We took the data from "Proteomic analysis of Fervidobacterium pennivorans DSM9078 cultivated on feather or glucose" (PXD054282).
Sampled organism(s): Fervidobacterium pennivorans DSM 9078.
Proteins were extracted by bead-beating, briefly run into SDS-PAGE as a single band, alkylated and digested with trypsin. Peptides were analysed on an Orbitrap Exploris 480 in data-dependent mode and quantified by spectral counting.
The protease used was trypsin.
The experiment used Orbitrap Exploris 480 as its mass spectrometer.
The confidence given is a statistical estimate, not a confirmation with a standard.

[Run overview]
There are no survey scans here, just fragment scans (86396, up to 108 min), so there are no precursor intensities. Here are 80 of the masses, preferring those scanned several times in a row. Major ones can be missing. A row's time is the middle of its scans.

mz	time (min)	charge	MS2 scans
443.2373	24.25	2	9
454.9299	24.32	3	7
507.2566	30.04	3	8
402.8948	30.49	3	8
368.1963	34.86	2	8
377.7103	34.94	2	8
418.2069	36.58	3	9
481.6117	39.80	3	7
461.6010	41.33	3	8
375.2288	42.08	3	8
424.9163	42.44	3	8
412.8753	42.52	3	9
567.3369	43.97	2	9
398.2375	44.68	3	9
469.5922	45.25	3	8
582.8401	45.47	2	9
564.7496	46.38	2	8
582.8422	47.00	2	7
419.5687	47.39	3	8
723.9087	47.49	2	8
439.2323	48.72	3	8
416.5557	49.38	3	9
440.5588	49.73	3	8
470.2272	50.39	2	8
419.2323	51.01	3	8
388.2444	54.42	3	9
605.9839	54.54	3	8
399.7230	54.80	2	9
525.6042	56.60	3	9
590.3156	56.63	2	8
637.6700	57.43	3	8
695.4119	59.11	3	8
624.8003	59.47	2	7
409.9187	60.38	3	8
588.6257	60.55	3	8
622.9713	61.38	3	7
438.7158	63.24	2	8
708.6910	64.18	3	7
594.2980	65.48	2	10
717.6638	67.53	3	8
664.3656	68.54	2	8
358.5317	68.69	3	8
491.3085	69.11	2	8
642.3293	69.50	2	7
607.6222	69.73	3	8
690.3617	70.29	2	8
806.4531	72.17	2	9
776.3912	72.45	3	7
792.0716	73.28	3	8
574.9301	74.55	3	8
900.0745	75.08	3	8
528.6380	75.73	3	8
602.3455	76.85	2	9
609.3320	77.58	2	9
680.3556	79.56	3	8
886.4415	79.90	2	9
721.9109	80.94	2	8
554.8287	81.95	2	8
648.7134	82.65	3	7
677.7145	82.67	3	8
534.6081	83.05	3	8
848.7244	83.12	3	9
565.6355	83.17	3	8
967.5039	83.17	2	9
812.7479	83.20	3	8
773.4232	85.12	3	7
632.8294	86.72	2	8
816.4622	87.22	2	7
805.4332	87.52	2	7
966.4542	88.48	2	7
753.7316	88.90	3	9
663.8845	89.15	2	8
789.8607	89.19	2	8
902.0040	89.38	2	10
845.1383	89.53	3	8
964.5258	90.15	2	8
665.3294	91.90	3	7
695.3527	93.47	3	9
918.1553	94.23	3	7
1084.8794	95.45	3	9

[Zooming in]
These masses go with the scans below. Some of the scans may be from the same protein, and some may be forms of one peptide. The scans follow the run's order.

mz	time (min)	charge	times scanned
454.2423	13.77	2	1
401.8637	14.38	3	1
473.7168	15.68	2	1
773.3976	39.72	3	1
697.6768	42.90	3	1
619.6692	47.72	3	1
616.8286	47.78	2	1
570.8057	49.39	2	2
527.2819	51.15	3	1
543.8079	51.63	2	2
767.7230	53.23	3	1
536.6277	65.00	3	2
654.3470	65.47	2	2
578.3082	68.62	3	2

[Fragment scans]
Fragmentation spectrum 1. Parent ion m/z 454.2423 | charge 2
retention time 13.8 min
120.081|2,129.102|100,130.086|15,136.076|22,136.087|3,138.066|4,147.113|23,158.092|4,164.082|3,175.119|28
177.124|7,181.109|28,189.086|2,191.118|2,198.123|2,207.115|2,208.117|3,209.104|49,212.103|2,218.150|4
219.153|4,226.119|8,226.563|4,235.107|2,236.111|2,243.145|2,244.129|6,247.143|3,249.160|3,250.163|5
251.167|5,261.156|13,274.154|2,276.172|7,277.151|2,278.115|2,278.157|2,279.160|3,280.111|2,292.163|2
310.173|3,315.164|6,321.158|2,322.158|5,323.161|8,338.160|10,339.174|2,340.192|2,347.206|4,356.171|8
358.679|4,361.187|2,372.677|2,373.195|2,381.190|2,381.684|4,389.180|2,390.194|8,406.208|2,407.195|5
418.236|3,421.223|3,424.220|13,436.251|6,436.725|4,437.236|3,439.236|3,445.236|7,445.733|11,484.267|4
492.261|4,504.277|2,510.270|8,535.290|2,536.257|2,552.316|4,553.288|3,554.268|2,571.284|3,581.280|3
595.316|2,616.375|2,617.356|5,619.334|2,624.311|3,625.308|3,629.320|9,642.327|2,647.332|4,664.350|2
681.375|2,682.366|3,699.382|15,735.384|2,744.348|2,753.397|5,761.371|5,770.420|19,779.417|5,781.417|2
Best hit: HAFKYNK, probability 0.99
From: Dehydrogenase (Ferpe_0297, H9UA95)
Peak annotations:
  147.11 y1
  261.16 y2
  424.22 y3
  552.32 y4
  699.38 y5
  770.42 y6
  209.10 b2
  356.17 b3
  484.27 b4
  647.33 b5
  761.37 b6
  381.19 b6++
  129.10 y1-H2O
  130.09 y1-NH3
  243.15 y2-H2O
  244.13 y2-NH3
  406.21 y3-H2O
  407.20 y3-NH3
  535.29 y4-NH3
  753.40 y6-NH3
  338.16 b3-H2O
  629.32 b5-H2O
  315.16 b5-H2O++
  744.35 b6-NH3
  372.68 b6-NH3++
  181.11 a2
  619.33 a5
  445.24 precursor-H2O++
  445.73 precursor-NH3++
  276.17 internal FK
  278.12 internal YN
  292.16 internal KY
  347.21 internal AFK
  439.24 internal FKY
  510.27 internal AFKY
  120.08 immonium F
  136.08 immonium Y

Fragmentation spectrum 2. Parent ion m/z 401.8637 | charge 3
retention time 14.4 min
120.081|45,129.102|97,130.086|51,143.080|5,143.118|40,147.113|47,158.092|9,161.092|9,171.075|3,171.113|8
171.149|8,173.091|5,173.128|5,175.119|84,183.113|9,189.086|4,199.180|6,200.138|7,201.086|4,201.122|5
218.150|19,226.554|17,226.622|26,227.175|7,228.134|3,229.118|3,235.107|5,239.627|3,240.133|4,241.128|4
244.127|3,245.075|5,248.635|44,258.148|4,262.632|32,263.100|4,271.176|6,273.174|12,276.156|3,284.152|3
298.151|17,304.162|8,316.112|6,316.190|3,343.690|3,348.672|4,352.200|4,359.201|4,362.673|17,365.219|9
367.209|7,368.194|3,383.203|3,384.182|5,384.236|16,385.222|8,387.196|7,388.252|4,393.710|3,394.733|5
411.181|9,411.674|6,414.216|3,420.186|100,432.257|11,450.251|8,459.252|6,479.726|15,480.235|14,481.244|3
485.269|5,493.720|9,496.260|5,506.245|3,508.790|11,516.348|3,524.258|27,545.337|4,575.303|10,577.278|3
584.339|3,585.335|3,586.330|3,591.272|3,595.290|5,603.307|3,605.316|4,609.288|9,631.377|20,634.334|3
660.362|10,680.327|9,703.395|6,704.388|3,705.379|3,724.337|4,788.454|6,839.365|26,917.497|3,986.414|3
Best hit: TREHAEDFAK, probability 0.99
From: Dehydrogenase (Ferpe_0297, H9UA95)
Peak annotations:
  147.11 y1
  218.15 y2
  365.22 y3
  183.11 y3++
  609.29 y5
  680.33 y6
  387.20 b3
  524.26 b4
  262.63 b4++
  595.29 b5
  298.15 b5++
  724.34 b6
  362.67 b6++
  839.37 b7
  420.19 b7++
  493.72 b8++
  129.10 y1-H2O
  130.09 y1-NH3
  200.14 y2-H2O
  201.12 y2-NH3
  591.27 y5-H2O
  241.13 b2-NH3
  506.25 b4-H2O
  577.28 b5-H2O
  411.18 b7-H2O++
  411.67 b7-NH3++
  359.20 a3
  496.26 a4
  173.09 internal AE-CO
  201.09 internal AE
  235.11 internal DF-CO
  245.08 internal ED
  263.10 internal DF
  316.11 internal AED
  120.08 immonium F
Probably co-isolated: GIDKAVAK, charge 2, m/z 401.24; its peaks: b2 171.11, y4 388.25, b5 485.27, y5 516.35, b6 584.34, y6 631.38

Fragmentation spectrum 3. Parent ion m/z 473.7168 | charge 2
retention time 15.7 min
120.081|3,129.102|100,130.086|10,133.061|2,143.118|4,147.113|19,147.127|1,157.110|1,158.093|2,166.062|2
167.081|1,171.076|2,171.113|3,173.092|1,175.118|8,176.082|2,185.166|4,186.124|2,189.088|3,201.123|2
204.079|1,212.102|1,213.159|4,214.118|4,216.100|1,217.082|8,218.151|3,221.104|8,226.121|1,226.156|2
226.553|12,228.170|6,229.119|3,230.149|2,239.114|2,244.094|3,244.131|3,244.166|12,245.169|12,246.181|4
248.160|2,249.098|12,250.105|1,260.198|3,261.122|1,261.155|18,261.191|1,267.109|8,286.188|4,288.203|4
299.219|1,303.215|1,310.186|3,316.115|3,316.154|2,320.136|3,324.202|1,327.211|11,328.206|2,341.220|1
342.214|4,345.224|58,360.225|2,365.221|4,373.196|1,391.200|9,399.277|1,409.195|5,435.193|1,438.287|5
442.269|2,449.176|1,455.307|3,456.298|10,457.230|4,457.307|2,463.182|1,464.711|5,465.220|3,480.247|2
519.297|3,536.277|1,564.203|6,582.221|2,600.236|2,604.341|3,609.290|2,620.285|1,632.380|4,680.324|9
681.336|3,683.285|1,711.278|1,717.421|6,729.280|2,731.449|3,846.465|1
Compared with scan 2, the neutral mass is about 257.15 Da lighter. The peaks in common include scan 2's y1, y2, y3, y5 and y6. Shifted by that mass: that scan's b4 to 267.11 (b2 here), b7 to 582.22 (b5 here).
Best hit: EHAEDFAK, probability 0.99
From: Dehydrogenase (Ferpe_0297, H9UA95)
Peak annotations:
  147.11 y1
  218.15 y2
  365.22 y3
  480.25 y4
  609.29 y5
  680.32 y6
  409.20 y7++
  267.11 b2
  582.22 b5
  729.28 b6
  129.10 y1-H2O
  130.09 y1-NH3
  201.12 y2-NH3
  249.10 b2-H2O
  320.14 b3-H2O
  449.18 b4-H2O
  564.20 b5-H2O
  711.28 b6-H2O
  239.11 a2
  464.71 precursor-H2O++
  120.08 immonium F
Probably co-isolated: TDVIKPM(+15.99)K, charge 2, m/z 474.27; its peaks: b2 217.08, y3 391.20, y4 519.30, y5 632.38, y6 731.45

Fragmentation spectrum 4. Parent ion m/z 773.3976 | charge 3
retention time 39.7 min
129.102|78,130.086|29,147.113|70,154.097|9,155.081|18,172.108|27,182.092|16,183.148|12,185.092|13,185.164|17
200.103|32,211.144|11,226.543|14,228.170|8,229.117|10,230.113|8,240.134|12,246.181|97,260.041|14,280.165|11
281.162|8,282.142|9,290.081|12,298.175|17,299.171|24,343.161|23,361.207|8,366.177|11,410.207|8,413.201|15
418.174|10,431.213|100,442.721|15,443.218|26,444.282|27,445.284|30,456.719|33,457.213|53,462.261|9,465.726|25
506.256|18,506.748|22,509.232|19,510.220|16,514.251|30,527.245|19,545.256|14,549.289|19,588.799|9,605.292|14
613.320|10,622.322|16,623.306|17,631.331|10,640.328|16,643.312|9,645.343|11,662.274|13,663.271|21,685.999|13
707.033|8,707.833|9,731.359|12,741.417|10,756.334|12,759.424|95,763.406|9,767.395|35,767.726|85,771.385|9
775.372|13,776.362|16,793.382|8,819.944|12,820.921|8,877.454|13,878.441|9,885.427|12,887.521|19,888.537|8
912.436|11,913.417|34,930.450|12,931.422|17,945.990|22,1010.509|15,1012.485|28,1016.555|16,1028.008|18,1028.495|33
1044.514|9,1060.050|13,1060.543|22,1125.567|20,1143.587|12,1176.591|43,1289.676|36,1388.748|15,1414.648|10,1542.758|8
Best hit: QAVEHDLHVIC(+57.02)EKPISTDVK, probability 0.99
From: Dehydrogenase (Ferpe_0297, H9UA95)
Peak annotations:
  147.11 y1
  246.18 y2
  361.21 y3
  462.26 y4
  549.29 y5
  759.42 y7
  887.52 y8
  1016.56 y9
  1176.59 y10
  588.80 y10++
  1289.68 y11
  645.34 y11++
  1388.75 y12
  763.41 y13++
  819.94 y14++
  877.45 y15++
  945.99 y16++
  1010.51 y17++
  1060.05 y18++
  707.03 y18+++
  200.10 b2
  299.17 b3
  793.38 b7
  930.45 b8
  465.73 b8++
  129.10 y1-H2O
  130.09 y1-NH3
  228.17 y2-H2O
  741.42 y7-H2O
  182.09 b2-H2O
  281.16 b3-H2O
  282.14 b3-NH3
  410.21 b4-H2O
  663.27 b6-NH3
  775.37 b7-H2O
  776.36 b7-NH3
  912.44 b8-H2O
  913.42 b8-NH3
  456.72 b8-H2O++
  457.21 b8-NH3++
  1012.49 b9-NH3
  506.26 b9-H2O++
  506.75 b9-NH3++
  1125.57 b10-NH3
  1414.65 b12-NH3
  707.83 b12-NH3++
  771.39 b13-H2O++
  1028.01 b18-H2O++
  1028.50 b18-NH3++
  172.11 a2
  767.40 precursor-H2O+++
  767.73 precursor-NH3+++
  183.15 internal PI-CO
  211.14 internal PI
  229.12 internal VE
  280.17 internal PIS-H2O
  290.08 internal C(+57.02)E
  298.18 internal PIS
  366.18 internal VEH
  418.17 internal C(+57.02)EK
  514.25 internal PISTD
  613.32 internal PISTDV
  1060.54 y18++ isotope

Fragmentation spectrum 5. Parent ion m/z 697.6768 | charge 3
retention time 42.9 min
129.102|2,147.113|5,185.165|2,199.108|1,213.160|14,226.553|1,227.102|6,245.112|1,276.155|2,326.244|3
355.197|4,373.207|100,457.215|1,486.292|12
Best hit: none found

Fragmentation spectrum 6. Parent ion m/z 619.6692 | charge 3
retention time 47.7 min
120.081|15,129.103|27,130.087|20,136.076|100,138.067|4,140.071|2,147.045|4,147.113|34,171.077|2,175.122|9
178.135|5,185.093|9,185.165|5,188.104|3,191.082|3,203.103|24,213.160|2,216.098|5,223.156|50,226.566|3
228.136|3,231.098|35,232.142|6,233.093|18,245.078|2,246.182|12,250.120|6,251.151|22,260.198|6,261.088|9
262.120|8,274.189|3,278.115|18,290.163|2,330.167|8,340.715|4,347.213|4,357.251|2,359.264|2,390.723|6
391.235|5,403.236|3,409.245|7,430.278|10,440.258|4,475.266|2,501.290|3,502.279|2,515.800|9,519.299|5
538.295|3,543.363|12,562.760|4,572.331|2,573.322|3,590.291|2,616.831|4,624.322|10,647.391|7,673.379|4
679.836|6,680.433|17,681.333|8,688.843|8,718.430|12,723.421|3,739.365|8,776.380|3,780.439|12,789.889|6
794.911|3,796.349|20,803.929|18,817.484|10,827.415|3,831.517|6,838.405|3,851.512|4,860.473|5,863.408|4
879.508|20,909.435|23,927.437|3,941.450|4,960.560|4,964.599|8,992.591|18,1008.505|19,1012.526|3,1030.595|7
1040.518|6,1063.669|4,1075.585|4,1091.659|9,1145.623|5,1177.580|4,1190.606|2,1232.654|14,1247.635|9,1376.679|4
Best hit: HIGGFLSDGGVHHIAALR, probability 0.99
From: Dehydrogenase (Ferpe_0297, H9UA95)
Peak annotations:
  175.12 y1
  430.28 y4
  543.36 y5
  340.72 y6++
  817.48 y7
  409.25 y7++
  1030.60 y10
  515.80 y10++
  1145.62 y11
  1232.65 y12
  616.83 y12++
  673.38 y13++
  803.93 y16++
  860.47 y17++
  251.15 b2
  827.42 b8
  941.45 b10
  1040.52 b11
  1177.58 b12
  290.16 b3-H2O
  223.16 a2
  1012.53 a11
  228.14 internal IGG
  262.12 internal GGF
  120.08 immonium F

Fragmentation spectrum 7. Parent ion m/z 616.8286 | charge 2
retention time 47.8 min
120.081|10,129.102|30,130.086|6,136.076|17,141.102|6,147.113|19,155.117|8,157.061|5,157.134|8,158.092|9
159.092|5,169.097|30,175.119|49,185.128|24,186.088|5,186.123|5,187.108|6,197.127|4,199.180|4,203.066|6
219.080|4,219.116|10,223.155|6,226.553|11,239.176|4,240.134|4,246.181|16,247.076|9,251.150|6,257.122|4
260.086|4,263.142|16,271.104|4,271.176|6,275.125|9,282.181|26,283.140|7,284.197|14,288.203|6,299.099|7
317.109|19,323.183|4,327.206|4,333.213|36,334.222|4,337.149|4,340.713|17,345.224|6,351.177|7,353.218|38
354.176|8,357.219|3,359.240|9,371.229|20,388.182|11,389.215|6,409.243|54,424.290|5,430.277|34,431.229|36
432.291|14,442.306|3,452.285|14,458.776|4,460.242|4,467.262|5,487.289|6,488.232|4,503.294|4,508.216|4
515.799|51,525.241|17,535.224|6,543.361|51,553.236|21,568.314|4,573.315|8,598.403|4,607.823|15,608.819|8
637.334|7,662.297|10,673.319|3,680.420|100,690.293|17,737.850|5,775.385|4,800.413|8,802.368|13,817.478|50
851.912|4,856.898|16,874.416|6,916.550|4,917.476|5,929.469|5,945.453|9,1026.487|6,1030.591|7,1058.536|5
Compared with scan 6, the neutral mass is about 624.34 Da lighter. Recurring here: that scan's y1, y4, y5, y6++, y7, y7++, y10 and y10++. Moved by the same mass: that scan's b8 to 203.07 (b2 here), b10 to 317.11 (b4 here), b12 to 553.24 (b6 here).
Best hit: SDGGVHHIAALR, probability 0.99
From: Dehydrogenase (Ferpe_0297, H9UA95)
Peak annotations:
  175.12 y1
  288.20 y2
  359.24 y3
  430.28 y4
  543.36 y5
  680.42 y6
  340.71 y6++
  817.48 y7
  409.24 y7++
  916.55 y8
  458.78 y8++
  487.29 y9++
  1030.59 y10
  515.80 y10++
  573.32 y11++
  203.07 b2
  260.09 b3
  317.11 b4
  553.24 b6
  690.29 b7
  874.42 b9
  945.45 b10
  1058.54 b11
  158.09 y1-NH3
  271.18 y2-NH3
  299.10 b4-H2O
  535.22 b6-H2O
  525.24 a6
  662.30 a7
  607.82 precursor-H2O++
  157.13 internal IA-CO
  185.13 internal IA
  223.16 internal HI-CO
  251.15 internal HI
  275.13 internal HH
  351.18 internal GGVH

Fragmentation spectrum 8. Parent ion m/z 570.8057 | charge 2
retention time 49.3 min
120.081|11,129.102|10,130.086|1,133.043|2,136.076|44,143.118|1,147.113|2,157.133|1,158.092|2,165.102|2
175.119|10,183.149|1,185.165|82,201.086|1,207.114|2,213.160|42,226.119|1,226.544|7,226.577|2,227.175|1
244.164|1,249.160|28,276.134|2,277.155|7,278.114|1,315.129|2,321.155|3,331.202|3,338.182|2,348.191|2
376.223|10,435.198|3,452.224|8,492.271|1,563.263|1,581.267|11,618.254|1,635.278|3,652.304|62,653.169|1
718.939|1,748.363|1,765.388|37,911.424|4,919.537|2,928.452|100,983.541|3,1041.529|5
Best hit: VIYIAENYR, probability 0.99
From: Dehydrogenase (Ferpe_0297, H9UA95)
Peak annotations:
  175.12 y1
  338.18 y2
  452.22 y3
  581.27 y4
  652.30 y5
  765.39 y6
  928.45 y7
  1041.53 y8
  213.16 b2
  376.22 b3
  158.09 y1-NH3
  321.16 y2-NH3
  435.20 y3-NH3
  635.28 y5-NH3
  748.36 y6-NH3
  911.42 y7-NH3
  185.17 a2
  201.09 internal AE
  249.16 internal IY-CO
  277.16 internal IY
  278.11 internal NY
  315.13 internal AEN
  348.19 internal YIA
  136.08 immonium Y

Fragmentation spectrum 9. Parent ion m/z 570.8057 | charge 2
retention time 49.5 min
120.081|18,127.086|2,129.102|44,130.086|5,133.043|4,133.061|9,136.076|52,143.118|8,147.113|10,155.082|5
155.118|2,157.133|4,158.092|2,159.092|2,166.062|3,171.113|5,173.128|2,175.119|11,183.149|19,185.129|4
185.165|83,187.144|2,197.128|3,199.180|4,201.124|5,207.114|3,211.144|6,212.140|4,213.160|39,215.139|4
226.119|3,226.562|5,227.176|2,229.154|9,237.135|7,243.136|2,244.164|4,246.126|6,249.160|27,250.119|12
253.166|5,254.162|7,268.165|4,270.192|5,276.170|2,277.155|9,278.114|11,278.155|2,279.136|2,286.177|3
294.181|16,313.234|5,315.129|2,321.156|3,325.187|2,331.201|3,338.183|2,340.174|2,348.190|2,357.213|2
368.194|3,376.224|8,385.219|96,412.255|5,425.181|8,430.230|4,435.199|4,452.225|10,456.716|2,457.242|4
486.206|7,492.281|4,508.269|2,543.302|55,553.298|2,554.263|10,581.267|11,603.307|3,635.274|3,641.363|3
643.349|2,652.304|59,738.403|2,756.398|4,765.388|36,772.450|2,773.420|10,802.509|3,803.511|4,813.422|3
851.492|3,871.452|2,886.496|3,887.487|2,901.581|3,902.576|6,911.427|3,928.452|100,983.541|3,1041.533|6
The same precursor as scan 8 and at about the same time. Shared peaks include that scan's y1, y2, y3, y4, y5, y6, y7 and y8.
Best hit: VIYIAENYR, probability 0.99
From: Dehydrogenase (Ferpe_0297, H9UA95)
Peak annotations:
  175.12 y1
  338.18 y2
  452.23 y3
  581.27 y4
  652.30 y5
  765.39 y6
  928.45 y7
  1041.53 y8
  213.16 b2
  376.22 b3
  158.09 y1-NH3
  321.16 y2-NH3
  435.20 y3-NH3
  635.27 y5-NH3
  911.43 y7-NH3
  185.17 a2
  157.13 internal IA-CO
  185.13 internal IA
  249.16 internal IY-CO
  250.12 internal NY-CO
  277.16 internal IY
  278.11 internal NY
  315.13 internal AEN
  348.19 internal YIA
  136.08 immonium Y

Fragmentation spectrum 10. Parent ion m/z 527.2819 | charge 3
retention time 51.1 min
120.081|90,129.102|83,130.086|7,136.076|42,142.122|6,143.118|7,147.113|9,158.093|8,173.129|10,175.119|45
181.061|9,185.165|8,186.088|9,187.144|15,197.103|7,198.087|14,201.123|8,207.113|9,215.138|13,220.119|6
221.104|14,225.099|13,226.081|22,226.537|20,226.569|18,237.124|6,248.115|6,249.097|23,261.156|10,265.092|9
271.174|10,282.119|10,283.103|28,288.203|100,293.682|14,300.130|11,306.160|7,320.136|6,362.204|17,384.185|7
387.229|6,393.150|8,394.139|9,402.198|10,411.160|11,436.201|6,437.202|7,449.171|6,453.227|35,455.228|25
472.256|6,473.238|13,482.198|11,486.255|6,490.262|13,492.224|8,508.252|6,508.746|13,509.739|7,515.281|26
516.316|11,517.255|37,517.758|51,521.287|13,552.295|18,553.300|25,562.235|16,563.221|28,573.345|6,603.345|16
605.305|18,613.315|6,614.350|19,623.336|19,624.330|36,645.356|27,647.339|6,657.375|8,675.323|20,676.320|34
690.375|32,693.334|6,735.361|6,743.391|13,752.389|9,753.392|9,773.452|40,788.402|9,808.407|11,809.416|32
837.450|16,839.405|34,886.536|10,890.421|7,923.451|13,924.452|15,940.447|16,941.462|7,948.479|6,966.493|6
Best hit: SGKELVEFSLQTNK, probability 0.99
From: Dehydrogenase (Ferpe_0297, H9UA95)
Peak annotations:
  147.11 y1
  261.16 y2
  362.20 y3
  490.26 y4
  603.35 y5
  690.38 y6
  837.45 y7
  966.49 y8
  402.20 b4
  515.28 b5
  614.35 b6
  743.39 b7
  129.10 y1-H2O
  130.09 y1-NH3
  472.26 y4-H2O
  473.24 y4-NH3
  237.12 y4-NH3++
  948.48 y8-H2O
  384.19 b4-H2O
  120.08 immonium F
Probably co-isolated: QHAENLIKELDIR, charge 3, m/z 526.96; its peaks: y1 175.12, y2 288.20, y4 516.32, y5 645.36, b6 693.33, y6 773.45, y7 886.54

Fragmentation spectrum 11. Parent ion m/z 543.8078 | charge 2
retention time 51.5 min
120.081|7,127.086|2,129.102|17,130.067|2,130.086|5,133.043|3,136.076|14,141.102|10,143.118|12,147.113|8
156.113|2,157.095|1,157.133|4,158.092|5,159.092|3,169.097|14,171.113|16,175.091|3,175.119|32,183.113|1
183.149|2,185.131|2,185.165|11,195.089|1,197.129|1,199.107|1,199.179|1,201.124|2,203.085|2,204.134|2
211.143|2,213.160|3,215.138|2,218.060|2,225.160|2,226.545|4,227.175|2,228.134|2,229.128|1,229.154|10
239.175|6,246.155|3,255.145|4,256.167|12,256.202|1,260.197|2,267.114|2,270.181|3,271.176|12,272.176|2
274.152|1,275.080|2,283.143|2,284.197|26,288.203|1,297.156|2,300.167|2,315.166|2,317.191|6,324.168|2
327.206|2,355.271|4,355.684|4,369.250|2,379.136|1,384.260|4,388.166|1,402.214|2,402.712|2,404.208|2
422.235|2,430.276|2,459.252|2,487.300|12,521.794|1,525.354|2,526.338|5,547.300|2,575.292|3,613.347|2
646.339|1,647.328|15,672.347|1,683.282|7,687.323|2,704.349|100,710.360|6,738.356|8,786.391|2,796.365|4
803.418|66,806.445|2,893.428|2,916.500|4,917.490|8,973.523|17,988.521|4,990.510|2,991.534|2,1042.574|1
Best hit: LGIVGC(+57.02)GIAAR, probability 0.99
From: Dehydrogenase (Ferpe_0297, H9UA95)
Peak annotations:
  175.12 y1
  246.16 y2
  317.19 y3
  430.28 y4
  487.30 y5
  647.33 y6
  324.17 y6++
  704.35 y7
  803.42 y8
  402.21 y8++
  916.50 y9
  973.52 y10
  171.11 b2
  284.20 b3
  158.09 y1-NH3
  229.13 y2-NH3
  300.17 y3-NH3
  687.32 y7-NH3
  786.39 y8-NH3
  143.12 a2
  256.20 a3
  129.10 internal VG-CO
  157.10 internal VG
  185.17 internal IV-CO
  213.16 internal IV
  218.06 internal GC(+57.02)
  256.17 internal IAA
  270.18 internal GIV
  275.08 internal GC(+57.02)G
  388.17 internal GC(+57.02)GI
  133.04 immonium C(cam)

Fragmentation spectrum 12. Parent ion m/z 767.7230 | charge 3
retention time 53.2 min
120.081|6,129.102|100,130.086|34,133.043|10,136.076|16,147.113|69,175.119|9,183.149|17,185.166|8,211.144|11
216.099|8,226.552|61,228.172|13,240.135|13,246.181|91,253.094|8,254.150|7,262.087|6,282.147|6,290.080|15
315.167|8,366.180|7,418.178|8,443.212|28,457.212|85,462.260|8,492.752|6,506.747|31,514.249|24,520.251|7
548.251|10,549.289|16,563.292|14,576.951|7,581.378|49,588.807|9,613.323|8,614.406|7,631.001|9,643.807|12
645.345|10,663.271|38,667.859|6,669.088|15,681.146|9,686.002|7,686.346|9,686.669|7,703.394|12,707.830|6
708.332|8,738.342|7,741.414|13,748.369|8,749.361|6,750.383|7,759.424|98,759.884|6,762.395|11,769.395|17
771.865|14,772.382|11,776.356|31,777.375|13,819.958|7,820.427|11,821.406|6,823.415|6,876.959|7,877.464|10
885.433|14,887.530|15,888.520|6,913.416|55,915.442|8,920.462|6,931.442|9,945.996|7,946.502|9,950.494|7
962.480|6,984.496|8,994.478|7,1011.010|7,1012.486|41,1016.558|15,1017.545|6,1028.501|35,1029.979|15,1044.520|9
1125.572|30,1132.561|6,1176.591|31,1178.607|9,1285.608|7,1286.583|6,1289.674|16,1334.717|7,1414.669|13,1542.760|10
Relative to scan 4, this peptide measures about 17.02 Da lighter. The peaks in common include that scan's y9, y10, y10++, y11, y11++, y14++, y15++ and y16++. Moved by the same mass, divided by the ion's charge: that scan's b3 to 282.15, b7 to 776.36, b8 to 913.42, b8++ to 457.21.
Best hit: (-17.03)-QAVEHDLHVIC(+57.02)EKPISTDVK, probability 0.99
From: Dehydrogenase (Ferpe_0297, H9UA95)
Peak annotations:
  147.11 y1
  246.18 y2
  462.26 y4
  549.29 y5
  759.42 y7
  887.53 y8
  1016.56 y9
  1176.59 y10
  588.81 y10++
  1289.67 y11
  645.35 y11++
  819.96 y14++
  877.46 y15++
  946.00 y16++
  282.15 b3
  548.25 b5
  663.27 b6
  776.36 b7
  913.42 b8
  457.21 b8++
  1012.49 b9
  506.75 b9++
  1125.57 b10
  563.29 b10++
  1285.61 b11
  1414.67 b12
  707.83 b12++
  1542.76 b13
  771.87 b13++
  920.46 b16++
  1028.50 b18++
  129.10 y1-H2O
  130.09 y1-NH3
  228.17 y2-H2O
  741.41 y7-H2O
  994.48 b9-H2O
  962.48 b17-NH3++
  254.15 a3
  520.25 a5
  748.37 a7
  984.50 a9
  183.15 internal PI-CO
  211.14 internal PI
  253.09 internal HD
  262.09 internal C(+57.02)E-CO
  290.08 internal C(+57.02)E
  366.18 internal VEH
  418.18 internal C(+57.02)EK
  514.25 internal PISTD
  613.32 internal PISTDV
  133.04 immonium C(cam)
  708.33 b12++ isotope
  946.50 y16++ isotope

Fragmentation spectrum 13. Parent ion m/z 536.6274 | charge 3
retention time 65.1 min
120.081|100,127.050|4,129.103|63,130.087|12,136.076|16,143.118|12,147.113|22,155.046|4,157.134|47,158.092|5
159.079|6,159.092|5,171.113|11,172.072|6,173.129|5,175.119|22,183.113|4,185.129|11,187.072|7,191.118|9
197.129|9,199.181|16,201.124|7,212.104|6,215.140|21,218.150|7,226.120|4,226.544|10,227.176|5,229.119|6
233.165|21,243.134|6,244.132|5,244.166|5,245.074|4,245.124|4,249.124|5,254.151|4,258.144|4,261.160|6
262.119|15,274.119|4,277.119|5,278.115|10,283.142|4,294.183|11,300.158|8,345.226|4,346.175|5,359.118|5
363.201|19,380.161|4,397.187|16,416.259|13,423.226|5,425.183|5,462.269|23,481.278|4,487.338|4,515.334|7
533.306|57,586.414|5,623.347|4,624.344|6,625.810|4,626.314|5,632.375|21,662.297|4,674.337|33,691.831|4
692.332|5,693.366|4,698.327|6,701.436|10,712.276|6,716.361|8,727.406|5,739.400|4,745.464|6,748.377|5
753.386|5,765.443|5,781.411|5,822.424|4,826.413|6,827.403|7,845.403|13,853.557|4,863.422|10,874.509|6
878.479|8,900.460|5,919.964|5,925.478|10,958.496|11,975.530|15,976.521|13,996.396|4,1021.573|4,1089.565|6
Best hit: ELTDKFEIVAVTSR, probability 0.99
From: Dehydrogenase (Ferpe_0297, H9UA95)
Peak annotations:
  175.12 y1
  363.20 y3
  462.27 y4
  533.31 y5
  632.38 y6
  745.46 y7
  874.51 y8
  1021.57 y9
  243.13 b2
  863.42 b7
  976.52 b8
  623.35 b11++
  158.09 y1-NH3
  245.12 y2-NH3
  346.18 y3-NH3
  624.34 y11-NH3++
  716.36 b6-H2O
  845.40 b7-H2O
  958.50 b8-H2O
  215.14 a2
  120.08 immonium F

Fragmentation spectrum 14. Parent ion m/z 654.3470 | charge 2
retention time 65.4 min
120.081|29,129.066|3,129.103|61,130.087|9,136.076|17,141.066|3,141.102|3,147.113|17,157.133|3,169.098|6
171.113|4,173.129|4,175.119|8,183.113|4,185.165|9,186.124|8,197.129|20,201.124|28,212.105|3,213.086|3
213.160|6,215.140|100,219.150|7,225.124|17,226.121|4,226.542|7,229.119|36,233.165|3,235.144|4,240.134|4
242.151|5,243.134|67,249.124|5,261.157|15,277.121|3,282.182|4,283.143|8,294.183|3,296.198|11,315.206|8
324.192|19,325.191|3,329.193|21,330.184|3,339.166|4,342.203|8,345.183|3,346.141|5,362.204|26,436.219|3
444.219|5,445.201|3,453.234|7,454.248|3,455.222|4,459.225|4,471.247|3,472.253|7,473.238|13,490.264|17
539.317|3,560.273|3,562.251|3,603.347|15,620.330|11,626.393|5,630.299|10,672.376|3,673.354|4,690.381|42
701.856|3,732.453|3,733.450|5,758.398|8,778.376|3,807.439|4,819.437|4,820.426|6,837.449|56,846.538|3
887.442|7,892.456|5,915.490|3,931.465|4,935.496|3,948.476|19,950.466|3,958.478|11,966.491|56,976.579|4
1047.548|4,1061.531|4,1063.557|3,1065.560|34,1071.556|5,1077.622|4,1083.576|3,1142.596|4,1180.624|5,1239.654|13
Compared with scan 10, this peptide measures about 272.14 Da lighter. The peaks in common include that scan's y1, y2, y3, y4, y5, y6, y7 and y8. Moved by the same mass: that scan's b5 to 243.13 (b2 here), b6 to 342.20 (b3 here), b7 to 471.25 (b4 here).
Best hit: ELVEFSLQTNK, probability 0.99
From: Dehydrogenase (Ferpe_0297, H9UA95)
Peak annotations:
  147.11 y1
  261.16 y2
  362.20 y3
  490.26 y4
  603.35 y5
  690.38 y6
  837.45 y7
  966.49 y8
  1065.56 y9
  243.13 b2
  342.20 b3
  471.25 b4
  1047.55 b9
  129.10 y1-H2O
  130.09 y1-NH3
  472.25 y4-H2O
  473.24 y4-NH3
  672.38 y6-H2O
  673.35 y6-NH3
  819.44 y7-H2O
  820.43 y7-NH3
  948.48 y8-H2O
  225.12 b2-H2O
  324.19 b3-H2O
  453.23 b4-H2O
  215.14 a2
  173.13 internal SL-CO
  183.11 internal SL-H2O
  185.17 internal LV-CO
  201.12 internal SL
  213.16 internal LV
  229.12 internal VE
  242.15 internal LQ
  249.12 internal EF-CO
  277.12 internal EF
  120.08 immonium F

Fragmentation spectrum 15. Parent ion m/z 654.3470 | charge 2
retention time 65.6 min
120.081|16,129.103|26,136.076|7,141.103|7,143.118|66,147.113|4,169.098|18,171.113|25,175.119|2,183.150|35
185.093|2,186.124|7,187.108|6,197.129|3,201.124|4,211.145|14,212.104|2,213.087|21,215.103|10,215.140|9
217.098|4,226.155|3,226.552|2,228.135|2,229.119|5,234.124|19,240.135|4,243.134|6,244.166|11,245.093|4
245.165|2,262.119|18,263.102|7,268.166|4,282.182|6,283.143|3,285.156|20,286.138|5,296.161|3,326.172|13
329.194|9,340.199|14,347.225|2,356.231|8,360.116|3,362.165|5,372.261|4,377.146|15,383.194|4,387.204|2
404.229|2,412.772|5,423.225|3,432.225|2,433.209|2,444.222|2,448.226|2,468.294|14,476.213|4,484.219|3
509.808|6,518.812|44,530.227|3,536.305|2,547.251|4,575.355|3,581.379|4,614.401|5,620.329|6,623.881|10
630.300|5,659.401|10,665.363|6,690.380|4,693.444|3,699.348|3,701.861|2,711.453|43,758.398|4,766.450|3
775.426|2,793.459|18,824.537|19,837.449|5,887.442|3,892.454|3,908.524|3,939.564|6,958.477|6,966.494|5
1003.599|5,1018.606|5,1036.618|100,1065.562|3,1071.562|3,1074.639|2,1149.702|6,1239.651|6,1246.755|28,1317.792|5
Same precursor as scan 14 and at about the same time. Recurring here: scan 14's b2, y1, y6, y7, y8 and y9.
Best hit: ELVEFSLQTNK, probability 0.90
From: Dehydrogenase (Ferpe_0297, H9UA95)
Peak annotations:
  147.11 y1
  690.38 y6
  837.45 y7
  966.49 y8
  1065.56 y9
  243.13 b2
  129.10 y1-H2O
  215.14 a2
  120.08 immonium F

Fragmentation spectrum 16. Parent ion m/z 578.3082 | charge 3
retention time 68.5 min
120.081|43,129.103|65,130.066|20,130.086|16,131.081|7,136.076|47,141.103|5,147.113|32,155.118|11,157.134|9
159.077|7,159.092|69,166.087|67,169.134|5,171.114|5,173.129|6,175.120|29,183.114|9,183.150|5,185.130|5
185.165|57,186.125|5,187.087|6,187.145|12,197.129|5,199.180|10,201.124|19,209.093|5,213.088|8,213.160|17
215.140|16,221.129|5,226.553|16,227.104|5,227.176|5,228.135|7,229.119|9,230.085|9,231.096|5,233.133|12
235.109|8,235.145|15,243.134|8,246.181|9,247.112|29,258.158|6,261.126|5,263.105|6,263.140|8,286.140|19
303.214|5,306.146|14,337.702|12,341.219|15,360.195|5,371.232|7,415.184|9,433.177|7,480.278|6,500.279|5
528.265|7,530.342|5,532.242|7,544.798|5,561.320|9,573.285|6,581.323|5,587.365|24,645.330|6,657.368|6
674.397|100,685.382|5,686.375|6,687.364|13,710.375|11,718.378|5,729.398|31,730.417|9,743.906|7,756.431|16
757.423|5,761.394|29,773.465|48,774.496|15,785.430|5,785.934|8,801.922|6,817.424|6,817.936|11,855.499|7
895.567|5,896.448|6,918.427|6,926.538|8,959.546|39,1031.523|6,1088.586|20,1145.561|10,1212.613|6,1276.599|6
Best hit: VM(+15.99)LGDIEWVSGQVKR, probability 0.99
From: Dehydrogenase (Ferpe_0297, H9UA95)
Peak annotations:
  175.12 y1
  303.21 y2
  530.34 y4
  587.37 y5
  674.40 y6
  337.70 y6++
  773.47 y7
  959.55 y8
  480.28 y8++
  1088.59 y9
  544.80 y9++
  687.36 y12++
  743.91 y13++
  817.42 y14++
  247.11 b2
  360.20 b3
  532.24 b5
  645.33 b6
  657.37 y6-NH3
  756.43 y7-NH3
  785.43 y14-CH4SO++
  183.11 b2-CH4SO
  710.38 b7-CH4SO
  896.45 b8-CH4SO
  286.14 internal LGD
  415.18 internal GDIE
  433.18 internal M(+15.99)LGD
  159.09 immonium W
  785.93 y14-CH4SO++ isotope

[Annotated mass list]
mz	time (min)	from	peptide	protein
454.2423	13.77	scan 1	HAFKYNK	Dehydrogenase (H9UA95)
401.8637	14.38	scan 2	TREHAEDFAK	Dehydrogenase (H9UA95)
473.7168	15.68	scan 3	EHAEDFAK	Dehydrogenase (H9UA95)
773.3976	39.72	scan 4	QAVEHDLHVIC(+57.02)EKPISTDVK	Dehydrogenase (H9UA95)
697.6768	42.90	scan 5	unlabelled	-
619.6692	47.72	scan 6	HIGGFLSDGGVHHIAALR	Dehydrogenase (H9UA95)
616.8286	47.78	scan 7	SDGGVHHIAALR	Dehydrogenase (H9UA95)
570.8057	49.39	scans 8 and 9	VIYIAENYR	Dehydrogenase (H9UA95)
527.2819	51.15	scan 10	SGKELVEFSLQTNK	Dehydrogenase (H9UA95)
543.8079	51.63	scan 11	LGIVGC(+57.02)GIAAR	Dehydrogenase (H9UA95)
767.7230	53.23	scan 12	(-17.03)-QAVEHDLHVIC(+57.02)EKPISTDVK	Dehydrogenase (H9UA95)
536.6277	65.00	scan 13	ELTDKFEIVAVTSR	Dehydrogenase (H9UA95)
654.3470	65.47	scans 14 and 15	ELVEFSLQTNK	Dehydrogenase (H9UA95)
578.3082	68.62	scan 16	VM(+15.99)LGDIEWVSGQVKR	Dehydrogenase (H9UA95)

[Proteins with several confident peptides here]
- Scans 1, 2, 3, 4, 6, 7, 8, 9, 10, 11, 12, 13, 14, 15 and 16: 12 peptides of Dehydrogenase (Ferpe_0297, H9UA95). These scans cover residues 6-16, 25-48, 91-140 and 181-213 of its 336 residues.